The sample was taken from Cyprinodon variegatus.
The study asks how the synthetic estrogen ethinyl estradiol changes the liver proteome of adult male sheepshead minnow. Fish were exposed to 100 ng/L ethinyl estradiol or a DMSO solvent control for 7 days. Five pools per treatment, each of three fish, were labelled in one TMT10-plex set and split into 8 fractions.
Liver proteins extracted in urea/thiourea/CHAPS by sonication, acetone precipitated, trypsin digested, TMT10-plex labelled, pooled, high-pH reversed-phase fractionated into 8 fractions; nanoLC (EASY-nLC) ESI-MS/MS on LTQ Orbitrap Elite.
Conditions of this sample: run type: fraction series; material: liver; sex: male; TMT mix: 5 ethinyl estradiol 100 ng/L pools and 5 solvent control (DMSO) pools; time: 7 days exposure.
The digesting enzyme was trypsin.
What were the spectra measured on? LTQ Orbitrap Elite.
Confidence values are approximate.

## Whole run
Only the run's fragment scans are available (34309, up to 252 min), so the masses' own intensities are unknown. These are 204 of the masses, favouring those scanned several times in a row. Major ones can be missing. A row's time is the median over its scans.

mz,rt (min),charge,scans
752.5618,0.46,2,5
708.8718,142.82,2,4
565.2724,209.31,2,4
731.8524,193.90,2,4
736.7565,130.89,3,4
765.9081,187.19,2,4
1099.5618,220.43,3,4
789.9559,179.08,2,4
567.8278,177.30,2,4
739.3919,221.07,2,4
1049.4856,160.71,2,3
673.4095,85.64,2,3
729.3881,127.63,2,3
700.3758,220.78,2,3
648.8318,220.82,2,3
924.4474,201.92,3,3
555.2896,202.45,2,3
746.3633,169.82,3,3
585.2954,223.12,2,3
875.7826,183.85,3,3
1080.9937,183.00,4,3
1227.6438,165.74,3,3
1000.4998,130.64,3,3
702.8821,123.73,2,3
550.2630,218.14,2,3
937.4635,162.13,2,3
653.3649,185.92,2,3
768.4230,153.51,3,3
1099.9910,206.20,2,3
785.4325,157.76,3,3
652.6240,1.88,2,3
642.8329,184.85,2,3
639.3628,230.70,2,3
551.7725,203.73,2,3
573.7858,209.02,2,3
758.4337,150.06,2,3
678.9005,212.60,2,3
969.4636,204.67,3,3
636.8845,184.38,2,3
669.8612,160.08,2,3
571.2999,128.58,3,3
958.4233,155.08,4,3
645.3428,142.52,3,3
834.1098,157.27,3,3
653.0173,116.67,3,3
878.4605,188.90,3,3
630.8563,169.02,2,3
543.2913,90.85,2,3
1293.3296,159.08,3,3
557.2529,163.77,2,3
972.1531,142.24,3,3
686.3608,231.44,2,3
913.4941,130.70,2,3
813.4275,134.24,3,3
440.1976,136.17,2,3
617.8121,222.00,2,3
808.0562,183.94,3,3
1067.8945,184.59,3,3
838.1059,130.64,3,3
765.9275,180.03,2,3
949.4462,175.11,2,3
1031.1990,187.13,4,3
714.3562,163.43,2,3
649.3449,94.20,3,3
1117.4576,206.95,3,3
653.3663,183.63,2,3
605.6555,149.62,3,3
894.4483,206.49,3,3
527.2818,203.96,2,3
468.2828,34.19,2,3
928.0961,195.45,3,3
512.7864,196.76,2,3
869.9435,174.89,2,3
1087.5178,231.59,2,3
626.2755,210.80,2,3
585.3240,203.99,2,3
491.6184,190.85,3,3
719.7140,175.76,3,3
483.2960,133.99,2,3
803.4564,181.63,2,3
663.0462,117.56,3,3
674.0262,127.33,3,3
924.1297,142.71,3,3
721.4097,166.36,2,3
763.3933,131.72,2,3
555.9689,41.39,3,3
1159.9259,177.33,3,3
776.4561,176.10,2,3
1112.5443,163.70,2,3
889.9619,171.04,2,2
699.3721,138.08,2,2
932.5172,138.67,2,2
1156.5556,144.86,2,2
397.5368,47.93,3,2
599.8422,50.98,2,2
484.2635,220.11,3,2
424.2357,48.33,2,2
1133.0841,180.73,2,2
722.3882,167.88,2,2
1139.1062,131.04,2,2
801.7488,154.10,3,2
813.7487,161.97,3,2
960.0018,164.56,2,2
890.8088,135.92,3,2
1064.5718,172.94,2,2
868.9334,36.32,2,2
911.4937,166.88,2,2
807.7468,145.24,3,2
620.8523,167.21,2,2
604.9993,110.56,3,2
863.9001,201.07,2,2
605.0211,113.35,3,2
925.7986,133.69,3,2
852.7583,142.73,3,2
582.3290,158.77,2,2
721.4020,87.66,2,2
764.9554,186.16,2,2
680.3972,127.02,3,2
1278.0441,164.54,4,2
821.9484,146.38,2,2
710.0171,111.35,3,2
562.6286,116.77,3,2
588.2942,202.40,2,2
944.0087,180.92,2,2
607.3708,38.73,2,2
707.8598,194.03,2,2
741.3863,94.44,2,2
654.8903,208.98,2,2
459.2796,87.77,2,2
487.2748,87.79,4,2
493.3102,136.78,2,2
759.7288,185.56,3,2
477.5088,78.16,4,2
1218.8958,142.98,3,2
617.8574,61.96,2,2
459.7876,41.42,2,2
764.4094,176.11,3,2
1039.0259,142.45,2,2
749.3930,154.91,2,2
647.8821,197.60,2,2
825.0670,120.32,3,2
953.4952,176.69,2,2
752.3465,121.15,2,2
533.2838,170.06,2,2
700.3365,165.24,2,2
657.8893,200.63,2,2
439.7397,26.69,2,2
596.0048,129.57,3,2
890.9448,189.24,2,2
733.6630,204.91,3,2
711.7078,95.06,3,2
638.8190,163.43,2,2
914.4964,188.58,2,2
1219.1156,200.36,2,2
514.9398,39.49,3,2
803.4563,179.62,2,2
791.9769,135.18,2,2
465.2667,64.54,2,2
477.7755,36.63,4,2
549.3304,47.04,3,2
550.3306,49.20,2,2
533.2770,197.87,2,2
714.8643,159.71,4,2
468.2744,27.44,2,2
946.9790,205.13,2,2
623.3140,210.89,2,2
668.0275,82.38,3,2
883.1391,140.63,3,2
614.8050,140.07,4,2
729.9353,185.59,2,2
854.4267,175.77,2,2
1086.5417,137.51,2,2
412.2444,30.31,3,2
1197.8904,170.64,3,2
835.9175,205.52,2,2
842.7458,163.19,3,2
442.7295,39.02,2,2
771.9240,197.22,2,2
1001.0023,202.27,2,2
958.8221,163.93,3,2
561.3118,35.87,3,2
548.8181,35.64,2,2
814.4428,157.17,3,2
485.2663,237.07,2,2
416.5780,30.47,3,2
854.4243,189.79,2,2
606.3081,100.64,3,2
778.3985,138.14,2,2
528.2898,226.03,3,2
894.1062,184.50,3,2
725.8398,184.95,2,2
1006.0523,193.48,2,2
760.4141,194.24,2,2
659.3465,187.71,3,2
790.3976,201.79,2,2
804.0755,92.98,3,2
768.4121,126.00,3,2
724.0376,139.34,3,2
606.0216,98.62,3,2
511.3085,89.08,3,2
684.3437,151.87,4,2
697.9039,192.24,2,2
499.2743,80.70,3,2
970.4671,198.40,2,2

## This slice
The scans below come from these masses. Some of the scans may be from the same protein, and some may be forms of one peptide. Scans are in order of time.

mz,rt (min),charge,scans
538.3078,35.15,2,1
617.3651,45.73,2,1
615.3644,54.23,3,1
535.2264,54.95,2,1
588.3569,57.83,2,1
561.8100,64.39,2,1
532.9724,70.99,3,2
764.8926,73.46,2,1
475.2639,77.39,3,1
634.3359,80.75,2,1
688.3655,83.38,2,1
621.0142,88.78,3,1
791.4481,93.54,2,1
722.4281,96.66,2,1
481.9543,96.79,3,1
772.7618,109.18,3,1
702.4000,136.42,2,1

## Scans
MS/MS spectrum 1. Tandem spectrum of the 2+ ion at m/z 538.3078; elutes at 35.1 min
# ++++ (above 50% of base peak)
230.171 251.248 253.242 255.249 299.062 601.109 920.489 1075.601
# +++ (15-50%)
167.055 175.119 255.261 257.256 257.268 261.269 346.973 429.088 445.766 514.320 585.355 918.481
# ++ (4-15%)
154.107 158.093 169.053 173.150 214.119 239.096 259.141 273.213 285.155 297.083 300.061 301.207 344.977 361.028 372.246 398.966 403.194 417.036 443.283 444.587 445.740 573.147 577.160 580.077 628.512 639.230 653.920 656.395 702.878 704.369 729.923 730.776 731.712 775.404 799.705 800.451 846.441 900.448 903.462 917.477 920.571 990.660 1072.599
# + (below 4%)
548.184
What each peak is: y1-NH3 = 158.093, y1 = 175.119, intact tag = 230.171, y2-NH3 = 259.141, a1 = 273.213, b1 = 301.207, b2 = 372.246, y4-NH3 = 403.194, b3 = 443.283, b4 = 514.320, b5 = 585.355, b6 = 656.395, y8 = 704.369, y9 = 775.404, b8 = 800.451, precursor = 1075.601
Rank 1: [TMT6plex]-AAAAAAGSTR
Conf.: probable
Source protein: Nucleolar and coiled-body phosphoprotein 1 (A0A3Q2DQP5)

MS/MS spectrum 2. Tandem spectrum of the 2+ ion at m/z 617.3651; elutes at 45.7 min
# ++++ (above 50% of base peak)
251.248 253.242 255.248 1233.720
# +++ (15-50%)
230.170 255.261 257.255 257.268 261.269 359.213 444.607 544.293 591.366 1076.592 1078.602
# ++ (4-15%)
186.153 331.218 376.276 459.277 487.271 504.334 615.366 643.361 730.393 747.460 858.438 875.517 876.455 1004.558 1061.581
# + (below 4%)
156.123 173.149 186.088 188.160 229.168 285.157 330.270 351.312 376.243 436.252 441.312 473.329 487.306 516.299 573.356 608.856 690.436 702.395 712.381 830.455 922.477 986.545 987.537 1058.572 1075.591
What each peak is: intact tag = 230.170, a1 = 331.218, b1 = 359.213, y1 = 376.276, a2 = 459.277, b2 = 487.271, y2-NH3 = 487.306, y2 = 504.334, a3 = 516.299, b3 = 544.293, y3-H2O = 573.356, y3 = 591.366, precursor-NH3 2+ = 608.856, a4 = 615.366, b4 = 643.361, y4 = 690.436, a5 = 702.395, b5-H2O = 712.381, b5 = 730.393, y5 = 747.460, y6 = 875.517, precursor = 1233.720
Rank 1: [TMT6plex]-EQGVSQK[TMT6plex]
Conf.: confident
Source protein: Solute carrier family 16 member 10 (A0A3Q2DLQ4)

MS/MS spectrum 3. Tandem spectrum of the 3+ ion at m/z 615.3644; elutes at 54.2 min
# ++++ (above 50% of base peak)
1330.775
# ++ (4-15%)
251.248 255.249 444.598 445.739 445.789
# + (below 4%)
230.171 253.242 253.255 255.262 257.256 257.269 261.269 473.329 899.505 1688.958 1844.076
What each peak is: intact tag = 230.171, y2 = 473.329, y6 = 899.505, precursor = 1844.076
Rank 1: [TMT6plex]-QETK[TMT6plex]PAEEPK[TMT6plex]
Conf.: possible
Source protein: Vesicle amine transport 1 (A0A3Q2CWL1), if the peptide is right

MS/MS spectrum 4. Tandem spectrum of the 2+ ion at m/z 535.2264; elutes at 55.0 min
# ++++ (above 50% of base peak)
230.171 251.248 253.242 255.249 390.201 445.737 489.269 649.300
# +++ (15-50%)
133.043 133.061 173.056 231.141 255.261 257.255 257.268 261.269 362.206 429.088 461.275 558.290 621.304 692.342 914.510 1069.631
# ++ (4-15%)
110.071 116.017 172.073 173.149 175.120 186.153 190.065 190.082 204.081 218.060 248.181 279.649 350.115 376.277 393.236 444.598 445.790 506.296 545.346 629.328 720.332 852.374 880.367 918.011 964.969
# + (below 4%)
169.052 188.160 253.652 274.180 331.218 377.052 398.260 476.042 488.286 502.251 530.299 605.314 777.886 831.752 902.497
What each peak is: immonium C(cam) = 133.043, y1 = 133.061, y2-H2O = 172.073, y2-NH3 = 173.056, y2 = 190.082, intact tag = 230.171, y3 = 350.115, a1 = 362.206, b1 = 390.201, a2 = 461.275, b2 = 489.269, a3 = 621.304, b3 = 649.300, a4 = 692.342, b4 = 720.332, a5 = 852.374, b5 = 880.367
Rank 1: [TMT6plex]-C[Carbamidomethyl]VC[Carbamidomethyl]AC[Carbamidomethyl]GN
Conf.: confident
Source protein: Follistatin-related protein 1 (A0A3Q2D0D8)

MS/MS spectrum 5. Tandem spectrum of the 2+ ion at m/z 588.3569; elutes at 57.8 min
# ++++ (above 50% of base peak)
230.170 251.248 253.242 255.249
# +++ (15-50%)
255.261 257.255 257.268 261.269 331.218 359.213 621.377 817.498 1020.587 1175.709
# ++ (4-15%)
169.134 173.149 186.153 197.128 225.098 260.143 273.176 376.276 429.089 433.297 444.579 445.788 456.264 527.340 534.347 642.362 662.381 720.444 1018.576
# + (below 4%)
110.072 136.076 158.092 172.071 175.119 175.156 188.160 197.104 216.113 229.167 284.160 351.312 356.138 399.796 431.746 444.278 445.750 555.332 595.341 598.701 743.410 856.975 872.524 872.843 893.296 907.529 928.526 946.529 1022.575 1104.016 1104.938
What each peak is: intact tag = 230.170, int(PVS) = 284.160, a1 = 331.218, b1 = 359.213, y1 = 376.276, y2 = 433.297, b2 = 456.264, a3 = 527.340, y3 = 534.347, b3 = 555.332, y4 = 621.377, b4 = 642.362, y5 = 720.444, b5 = 743.410, y6 = 817.498, precursor = 1175.709
Rank 1: [TMT6plex]-EPVSTGK[TMT6plex]
Conf.: confident
Source protein: PAT complex subunit CCDC47 (A0A3Q2CV64)

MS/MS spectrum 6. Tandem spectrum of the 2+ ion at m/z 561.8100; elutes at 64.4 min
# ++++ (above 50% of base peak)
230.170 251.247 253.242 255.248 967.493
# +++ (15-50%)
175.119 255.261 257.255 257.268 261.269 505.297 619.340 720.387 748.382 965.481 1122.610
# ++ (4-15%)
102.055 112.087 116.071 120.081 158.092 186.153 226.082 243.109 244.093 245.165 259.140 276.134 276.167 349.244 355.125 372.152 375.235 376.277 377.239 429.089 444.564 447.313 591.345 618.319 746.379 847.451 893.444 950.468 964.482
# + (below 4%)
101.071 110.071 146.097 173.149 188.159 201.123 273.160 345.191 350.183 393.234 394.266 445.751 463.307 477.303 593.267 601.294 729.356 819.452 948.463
What each peak is: immonium Q = 101.071, immonium E = 102.055, immonium R-NH3 = 112.087, immonium F = 120.081, y1-NH3 = 158.092, y1 = 175.119, intact tag = 230.170, y2-NH3 = 259.140, y2 = 276.167, a1 = 349.244, int(QNE) = 372.152, y3 = 375.235, b1 = 377.239, a2 = 477.303, b2 = 505.297, a3 = 591.345, y5-NH3 = 601.294, y5 = 618.319, b3 = 619.340, a4 = 720.387, y6-NH3 = 729.356, y6 = 746.379, b4 = 748.382, a5 = 819.452, b5 = 847.451, precursor = 1122.610
Rank 1: [TMT6plex]-FQNEVTR
Conf.: confident
Source protein: Endoplasmic reticulum protein 44 (A0A3Q2GFW5)

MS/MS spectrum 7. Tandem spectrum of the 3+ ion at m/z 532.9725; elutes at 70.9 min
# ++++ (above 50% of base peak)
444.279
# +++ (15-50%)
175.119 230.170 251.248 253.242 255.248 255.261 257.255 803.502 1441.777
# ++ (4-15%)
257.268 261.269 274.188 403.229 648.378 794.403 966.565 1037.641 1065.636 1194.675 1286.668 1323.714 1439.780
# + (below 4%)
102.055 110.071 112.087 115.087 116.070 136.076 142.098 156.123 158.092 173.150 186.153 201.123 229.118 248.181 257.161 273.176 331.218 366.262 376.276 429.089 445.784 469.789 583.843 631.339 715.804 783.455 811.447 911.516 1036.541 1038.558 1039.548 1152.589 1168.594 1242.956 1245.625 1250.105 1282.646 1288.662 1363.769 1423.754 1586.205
What each peak is: immonium E = 102.055, immonium R-NH3 = 112.087, immonium Y = 136.076, y1-NH3 = 158.092, y1 = 175.119, intact tag = 230.170, y2-NH3 = 257.161, y2 = 274.188, b1 = 331.218, y3 = 403.229, y5 = 631.339, y6 = 794.403, b3 = 803.502, b4 = 966.565, a5 = 1037.641, b5 = 1065.636, b6 = 1194.675, b7 = 1323.714
Rank 1: [TMT6plex]-TK[TMT6plex]DYVEEVR
Conf.: confident
Source protein: Vesicle amine transport 1 (A0A3Q2CWL1)

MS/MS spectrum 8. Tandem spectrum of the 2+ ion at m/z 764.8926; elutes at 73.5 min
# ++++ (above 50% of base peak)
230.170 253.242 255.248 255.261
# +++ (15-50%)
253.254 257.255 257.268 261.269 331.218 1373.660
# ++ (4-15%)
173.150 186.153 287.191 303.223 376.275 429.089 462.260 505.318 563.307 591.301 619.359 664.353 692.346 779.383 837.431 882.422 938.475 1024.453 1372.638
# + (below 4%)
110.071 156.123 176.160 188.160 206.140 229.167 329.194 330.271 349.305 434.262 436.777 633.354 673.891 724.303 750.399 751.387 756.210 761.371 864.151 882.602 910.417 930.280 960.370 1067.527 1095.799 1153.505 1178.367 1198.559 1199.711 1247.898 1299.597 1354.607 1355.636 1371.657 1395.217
What each peak is: intact tag = 230.170, a1 = 303.223, b1 = 331.218, y1 = 376.275, a2 = 434.262, b2 = 462.260, y2 = 505.318, a3 = 563.307, b3 = 591.301, y3 = 619.359, a4 = 664.353, b4 = 692.346, y4 = 750.399, a5 = 751.387, b5-H2O = 761.371, b5 = 779.383, y5 = 837.431, a6 = 882.422, b6 = 910.417, y6 = 938.475, b7 = 1024.453, y7 = 1067.527, b8 = 1153.505, y8 = 1198.559
Rank 1: [TMT6plex]-TMETSMNEK[TMT6plex]
Conf.: confident
Source protein: Complement C1q tumor necrosis factor-related protein 3-like (A0A3Q2D0V9)

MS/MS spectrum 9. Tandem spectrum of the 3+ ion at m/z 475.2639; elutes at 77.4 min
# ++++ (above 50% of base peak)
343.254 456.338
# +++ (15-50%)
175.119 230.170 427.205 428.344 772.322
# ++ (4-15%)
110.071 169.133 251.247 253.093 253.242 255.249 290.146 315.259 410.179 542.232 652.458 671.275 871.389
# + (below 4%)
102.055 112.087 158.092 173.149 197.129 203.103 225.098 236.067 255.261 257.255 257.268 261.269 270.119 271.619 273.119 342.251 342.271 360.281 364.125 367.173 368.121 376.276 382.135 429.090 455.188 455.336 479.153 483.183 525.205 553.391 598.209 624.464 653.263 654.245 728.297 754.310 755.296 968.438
What each peak is: immonium E = 102.055, immonium H = 110.071, immonium R-NH3 = 112.087, y1-NH3 = 158.092, int(PV-CO) = 169.133, y1 = 175.119, int(PV) = 197.129, int(DH-CO) = 225.098, intact tag = 230.170, int(DH) = 253.093, y4 2+ = 271.619, y2-NH3 = 273.119, y2 = 290.146, a1 = 315.259, b1 = 343.254, int(EDH-H2O) = 364.125, int(DHD) = 368.121, int(EDH) = 382.135, y3-NH3 = 410.179, y3 = 427.205, a2 = 428.344, b2 = 456.338, int(TEDH) = 483.183, y4-NH3 = 525.205, y4 = 542.232, b3 = 553.391, a4 = 624.464, b4 = 652.458, y5-H2O = 653.263, y5-NH3 = 654.245, y5 = 671.275, y6-H2O = 754.310, y6-NH3 = 755.296, y6 = 772.322, y7 = 871.389, y8 = 968.438
Rank 1: [TMT6plex]-LIPVTEDHDR
Conf.: confident
Source protein: Biliverdin reductase B (A0A3Q2E5V0)

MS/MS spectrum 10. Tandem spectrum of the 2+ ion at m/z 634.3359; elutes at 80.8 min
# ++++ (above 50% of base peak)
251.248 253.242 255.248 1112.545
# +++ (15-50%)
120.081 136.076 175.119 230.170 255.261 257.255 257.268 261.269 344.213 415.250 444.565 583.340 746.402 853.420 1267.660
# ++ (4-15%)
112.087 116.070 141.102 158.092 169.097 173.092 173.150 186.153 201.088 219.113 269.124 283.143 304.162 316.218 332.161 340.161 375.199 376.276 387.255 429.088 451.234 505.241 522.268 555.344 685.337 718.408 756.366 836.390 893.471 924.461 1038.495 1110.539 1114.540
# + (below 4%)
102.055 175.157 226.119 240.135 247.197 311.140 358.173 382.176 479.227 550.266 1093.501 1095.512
What each peak is: immonium E = 102.055, immonium R-NH3 = 112.087, immonium F = 120.081, immonium Y = 136.076, y1-NH3 = 158.092, y1 = 175.119, intact tag = 230.170, int(APA) = 240.135, y2 = 304.162, a1 = 316.218, int(PAY) = 332.161, b1 = 344.213, y3-NH3 = 358.173, y3 = 375.199, int(AYF) = 382.176, a2 = 387.255, b2 = 415.250, int(PAYF) = 479.227, y4-NH3 = 505.241, y4 = 522.268, int(PAYFA) = 550.266, a4 = 555.344, b4 = 583.340, y5 = 685.337, a5 = 718.408, b5 = 746.402, y6 = 756.366, y7-NH3 = 836.390, y7 = 853.420, b6 = 893.471, y8 = 924.461, precursor = 1267.660
Rank 1: [TMT6plex]-NAPAYFAER
Conf.: confident
Source protein: Annexin (A0A3Q2CUX3)

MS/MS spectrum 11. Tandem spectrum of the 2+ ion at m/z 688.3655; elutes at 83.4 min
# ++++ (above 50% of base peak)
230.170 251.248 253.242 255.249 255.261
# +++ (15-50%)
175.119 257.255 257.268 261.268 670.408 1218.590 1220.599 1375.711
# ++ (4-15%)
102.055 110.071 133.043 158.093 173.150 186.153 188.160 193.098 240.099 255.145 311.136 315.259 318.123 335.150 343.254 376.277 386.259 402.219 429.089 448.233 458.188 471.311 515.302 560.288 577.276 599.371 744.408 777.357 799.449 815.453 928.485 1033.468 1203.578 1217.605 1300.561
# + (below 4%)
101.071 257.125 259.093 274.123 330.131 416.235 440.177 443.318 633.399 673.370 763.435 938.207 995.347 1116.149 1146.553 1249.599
What each peak is: immonium Q = 101.071, immonium E = 102.055, immonium C(cam) = 133.043, y1-NH3 = 158.093, y1 = 175.119, intact tag = 230.170, a1 = 315.259, y2-NH3 = 318.123, y2 = 335.150, b1 = 343.254, a2 = 443.318, y3 = 448.233, b2 = 471.311, y4 = 577.276, b3 = 599.371, b4 = 670.408, y6 = 777.357, b5 = 799.449, b6 = 928.485, y8 = 1033.468, precursor = 1375.711
Rank 1: [TMT6plex]-LQQAEELC[Carbamidomethyl]R
Conf.: confident
Source protein: Signal recognition particle subunit SRP72 (A0A3Q2G8N8)

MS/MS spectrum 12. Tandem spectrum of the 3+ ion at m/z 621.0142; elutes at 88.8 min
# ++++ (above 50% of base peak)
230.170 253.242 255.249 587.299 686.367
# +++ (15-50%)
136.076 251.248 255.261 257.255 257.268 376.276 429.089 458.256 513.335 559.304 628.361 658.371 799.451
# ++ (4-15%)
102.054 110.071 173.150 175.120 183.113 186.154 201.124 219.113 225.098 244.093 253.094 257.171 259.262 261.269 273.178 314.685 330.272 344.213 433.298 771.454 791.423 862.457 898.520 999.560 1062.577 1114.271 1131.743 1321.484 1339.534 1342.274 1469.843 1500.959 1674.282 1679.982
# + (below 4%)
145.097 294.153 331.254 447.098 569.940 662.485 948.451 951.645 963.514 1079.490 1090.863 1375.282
What each peak is: immonium E = 102.054, immonium H = 110.071, immonium Y = 136.076, int(VT-H2O) = 183.113, int(VT) = 201.124, int(DH-CO) = 225.098, intact tag = 230.170, int(NE) = 244.093, int(DH) = 253.094, y2 2+ = 257.171, y3 2+ = 314.685, b1 = 344.213, y1 = 376.276, b2 = 458.256, y2 = 513.335, a3 = 559.304, b3 = 587.299, y3 = 628.361, a4 = 658.371, b4 = 686.367, a5 = 771.454, y4 = 791.423, b5 = 799.451, y5 = 862.457, b6 = 898.520, y6 = 963.514, b7 = 999.560, y7 = 1062.577
Rank 1: [TMT6plex]-NNEVIVTAYDHK[TMT6plex]
Conf.: confident
Source protein: Complement C1q tumor necrosis factor-related protein 3-like (A0A3Q2D0V9)

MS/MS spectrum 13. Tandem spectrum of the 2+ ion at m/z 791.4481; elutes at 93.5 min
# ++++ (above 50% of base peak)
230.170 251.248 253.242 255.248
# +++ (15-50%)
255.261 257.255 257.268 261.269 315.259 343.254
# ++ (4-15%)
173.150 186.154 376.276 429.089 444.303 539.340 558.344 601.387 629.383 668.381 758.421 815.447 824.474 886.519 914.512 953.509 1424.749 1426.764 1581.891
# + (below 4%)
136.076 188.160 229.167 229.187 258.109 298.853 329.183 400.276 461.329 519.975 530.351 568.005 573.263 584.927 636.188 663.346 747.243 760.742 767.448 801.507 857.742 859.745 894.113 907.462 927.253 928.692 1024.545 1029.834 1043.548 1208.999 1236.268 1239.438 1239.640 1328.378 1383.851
What each peak is: immonium Y = 136.076, intact tag = 230.170, int(AEG) = 258.109, a1 = 315.259, b1 = 343.254, y1 = 376.276, b2 = 444.303, a3 = 530.351, y2 = 539.340, b3 = 558.344, a4 = 601.387, b4 = 629.383, y3 = 668.381, b5 = 758.421, y4 = 767.448, b6 = 815.447, y5 = 824.474, a7 = 886.519, b7 = 914.512, y6 = 953.509, y7 = 1024.545, b8 = 1043.548, y9 = 1239.640, precursor = 1581.891
Rank 1: [TMT6plex]-LTNAEGVEYK[TMT6plex]
Conf.: confident
Source protein: Signal recognition particle subunit SRP72 (A0A3Q2G8N8)

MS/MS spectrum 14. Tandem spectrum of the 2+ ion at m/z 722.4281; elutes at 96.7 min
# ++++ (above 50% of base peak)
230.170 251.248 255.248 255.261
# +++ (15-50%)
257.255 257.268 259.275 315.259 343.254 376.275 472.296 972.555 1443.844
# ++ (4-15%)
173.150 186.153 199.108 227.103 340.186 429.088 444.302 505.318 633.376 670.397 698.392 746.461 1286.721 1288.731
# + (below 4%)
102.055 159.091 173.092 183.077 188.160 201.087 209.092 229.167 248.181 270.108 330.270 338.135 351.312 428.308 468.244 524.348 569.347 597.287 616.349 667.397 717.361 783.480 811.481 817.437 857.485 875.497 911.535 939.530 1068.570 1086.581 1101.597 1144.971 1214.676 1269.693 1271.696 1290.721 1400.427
What each peak is: immonium E = 102.055, intact tag = 230.170, a1 = 315.259, int(PEL) = 340.186, b1 = 343.254, y1 = 376.275, a2 = 444.302, int(PELQ) = 468.244, b2 = 472.296, y2 = 505.318, b3 = 569.347, int(PELQE) = 597.287, y3-NH3 = 616.349, y3 = 633.376, a4 = 670.397, b4 = 698.392, y4 = 746.461, a5 = 783.480, b5 = 811.481, y5-H2O = 857.485, y5 = 875.497, a6 = 911.535, b6 = 939.530, y6 = 972.555, b7 = 1068.570, y7 = 1101.597, precursor = 1443.844
Rank 1: [TMT6plex]-LEPELQEK[TMT6plex]
Conf.: confident
Source protein: Sidoreflexin (A0A3Q2D955)

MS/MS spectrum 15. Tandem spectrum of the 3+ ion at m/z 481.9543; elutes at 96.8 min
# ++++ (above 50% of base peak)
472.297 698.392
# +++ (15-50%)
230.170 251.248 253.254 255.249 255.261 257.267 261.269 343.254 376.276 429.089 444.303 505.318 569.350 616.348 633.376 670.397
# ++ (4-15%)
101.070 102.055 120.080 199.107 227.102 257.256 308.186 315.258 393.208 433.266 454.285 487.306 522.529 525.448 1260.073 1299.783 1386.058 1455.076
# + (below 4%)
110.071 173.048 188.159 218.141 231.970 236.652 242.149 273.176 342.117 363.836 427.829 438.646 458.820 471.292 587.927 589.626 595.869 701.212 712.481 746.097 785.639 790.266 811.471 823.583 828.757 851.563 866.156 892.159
The same neutral mass as scan 14, in a different charge state and at about the same time. Shared peaks include that scan's b1, b2, b3, b4, b5, y1, y2 and y3.
What each peak is: immonium Q = 101.070, immonium E = 102.055, int(EP-CO) = 199.107, int(EP) = 227.102, intact tag = 230.170, int(LQ) = 242.149, y3-H2O 2+ = 308.186, a1 = 315.258, b1 = 343.254, y1 = 376.276, a2 = 444.303, b2-H2O = 454.285, b2 = 472.297, y2-H2O = 487.306, y2 = 505.318, b3 = 569.350, y3-NH3 = 616.348, y3 = 633.376, a4 = 670.397, b4 = 698.392, b5 = 811.471
Rank 1: [TMT6plex]-LEPELQEK[TMT6plex]
Conf.: confident
Source protein: Sidoreflexin (A0A3Q2D955)

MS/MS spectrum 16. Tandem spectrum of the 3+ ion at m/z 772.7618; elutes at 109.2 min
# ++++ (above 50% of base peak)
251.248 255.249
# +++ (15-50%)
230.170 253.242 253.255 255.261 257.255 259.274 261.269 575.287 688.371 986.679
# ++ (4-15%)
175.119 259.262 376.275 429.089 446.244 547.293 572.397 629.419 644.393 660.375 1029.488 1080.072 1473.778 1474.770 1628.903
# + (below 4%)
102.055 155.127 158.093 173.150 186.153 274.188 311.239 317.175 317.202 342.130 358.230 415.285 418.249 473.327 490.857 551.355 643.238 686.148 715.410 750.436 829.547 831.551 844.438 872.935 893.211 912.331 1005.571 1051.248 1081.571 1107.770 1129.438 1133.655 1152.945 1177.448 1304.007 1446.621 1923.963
What each peak is: immonium E = 102.055, intact tag = 230.170, b1 = 317.202, int(PED) = 342.130, y1 = 376.275, a2 = 418.249, b2 = 446.244, a3 = 547.293, y6 2+ = 551.355, y3 = 572.397, b3 = 575.287, y4 = 629.419, int(PEDWD) = 643.238, y7 2+ = 644.393, a4 = 660.375, b4 = 688.371, b10 2+ = 844.438, b11 2+ = 872.935, y5 = 986.679, b7 = 1029.488, y10 = 1628.903, b13-NH3 = 1923.963
Rank 1: [TMT6plex]-SEEIPEDWDK[TMT6plex]GPVK[TMT6plex]
Conf.: confident
Source protein: Protein disulfide-isomerase (A0A3Q2FYL2)

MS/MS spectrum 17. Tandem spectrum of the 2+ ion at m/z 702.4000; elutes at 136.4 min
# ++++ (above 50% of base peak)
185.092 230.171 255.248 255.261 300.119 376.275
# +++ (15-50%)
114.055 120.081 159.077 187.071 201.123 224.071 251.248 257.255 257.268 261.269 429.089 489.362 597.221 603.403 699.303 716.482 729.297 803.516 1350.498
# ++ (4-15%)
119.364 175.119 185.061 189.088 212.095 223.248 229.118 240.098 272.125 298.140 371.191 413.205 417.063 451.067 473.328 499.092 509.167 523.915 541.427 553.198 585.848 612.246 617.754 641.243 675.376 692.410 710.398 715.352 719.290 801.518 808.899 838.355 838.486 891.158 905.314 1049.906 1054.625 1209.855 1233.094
What each peak is: b1 = 114.055, b2 = 185.092, intact tag = 230.171, a3 = 272.125, b3 = 300.119, y1 = 376.275, b4 = 413.205, y2 = 489.362, y3 = 603.403, y4 = 716.482, y5 = 803.516
Rank 1: [Acetyl]-AADLSTSINIK[TMT6plex]
Conf.: confident
Source protein: Sidoreflexin (A0A3Q2D955)

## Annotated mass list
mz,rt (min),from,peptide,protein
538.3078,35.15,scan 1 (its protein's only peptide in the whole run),[TMT6plex]-AAAAAAGSTR,Nucleolar and coiled-body phosphoprotein 1 (A0A3Q2DQP5) (rests on one peptide)
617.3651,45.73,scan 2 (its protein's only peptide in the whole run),[TMT6plex]-EQGVSQK[TMT6plex],Solute carrier family 16 member 10 (A0A3Q2DLQ4) (rests on one peptide)
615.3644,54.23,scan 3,[TMT6plex]-QETK[TMT6plex]PAEEPK[TMT6plex] (uncertain),"Vesicle amine transport 1 (A0A3Q2CWL1), if the peptide is right"
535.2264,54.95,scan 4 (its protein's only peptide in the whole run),[TMT6plex]-C[Carbamidomethyl]VC[Carbamidomethyl]AC[Carbamidomethyl]GN,Follistatin-related protein 1 (A0A3Q2D0D8) (rests on one peptide)
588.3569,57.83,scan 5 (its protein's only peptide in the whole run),[TMT6plex]-EPVSTGK[TMT6plex],PAT complex subunit CCDC47 (A0A3Q2CV64) (rests on one peptide)
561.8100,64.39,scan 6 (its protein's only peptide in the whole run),[TMT6plex]-FQNEVTR,Endoplasmic reticulum protein 44 (A0A3Q2GFW5) (rests on one peptide)
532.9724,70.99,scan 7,[TMT6plex]-TK[TMT6plex]DYVEEVR,Vesicle amine transport 1 (A0A3Q2CWL1)
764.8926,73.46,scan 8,[TMT6plex]-TMETSMNEK[TMT6plex],Complement C1q tumor necrosis factor-related protein 3-like (A0A3Q2D0V9)
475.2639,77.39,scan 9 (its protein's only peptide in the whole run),[TMT6plex]-LIPVTEDHDR,Biliverdin reductase B (A0A3Q2E5V0) (rests on one peptide)
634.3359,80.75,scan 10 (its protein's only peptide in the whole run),[TMT6plex]-NAPAYFAER,Annexin (A0A3Q2CUX3) (rests on one peptide)
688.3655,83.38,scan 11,[TMT6plex]-LQQAEELC[Carbamidomethyl]R,Signal recognition particle subunit SRP72 (A0A3Q2G8N8)
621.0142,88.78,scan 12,[TMT6plex]-NNEVIVTAYDHK[TMT6plex],Complement C1q tumor necrosis factor-related protein 3-like (A0A3Q2D0V9)
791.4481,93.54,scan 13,[TMT6plex]-LTNAEGVEYK[TMT6plex],Signal recognition particle subunit SRP72 (A0A3Q2G8N8)
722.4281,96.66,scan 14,[TMT6plex]-LEPELQEK[TMT6plex],Sidoreflexin (A0A3Q2D955)
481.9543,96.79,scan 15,[TMT6plex]-LEPELQEK[TMT6plex],Sidoreflexin (A0A3Q2D955)
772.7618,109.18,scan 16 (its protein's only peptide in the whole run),[TMT6plex]-SEEIPEDWDK[TMT6plex]GPVK[TMT6plex],Protein disulfide-isomerase (A0A3Q2FYL2) (rests on one peptide)
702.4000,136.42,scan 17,[Acetyl]-AADLSTSINIK[TMT6plex],Sidoreflexin (A0A3Q2D955)

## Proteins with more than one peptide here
- Scans 8 and 12: 2 peptides of Complement C1q tumor necrosis factor-related protein 3-like (A0A3Q2D0V9). These scans cover residues 53-61 and 157-168 of its 218 residues.
- Scans 11 and 13: 2 peptides of Signal recognition particle subunit SRP72 (A0A3Q2G8N8). These scans cover residues 195-203 and 284-293 of its 609 residues.
- Scans 14, 15 and 17: 2 peptides of Sidoreflexin (A0A3Q2D955). These scans cover residues 2-12 and 298-305 of its 322 residues.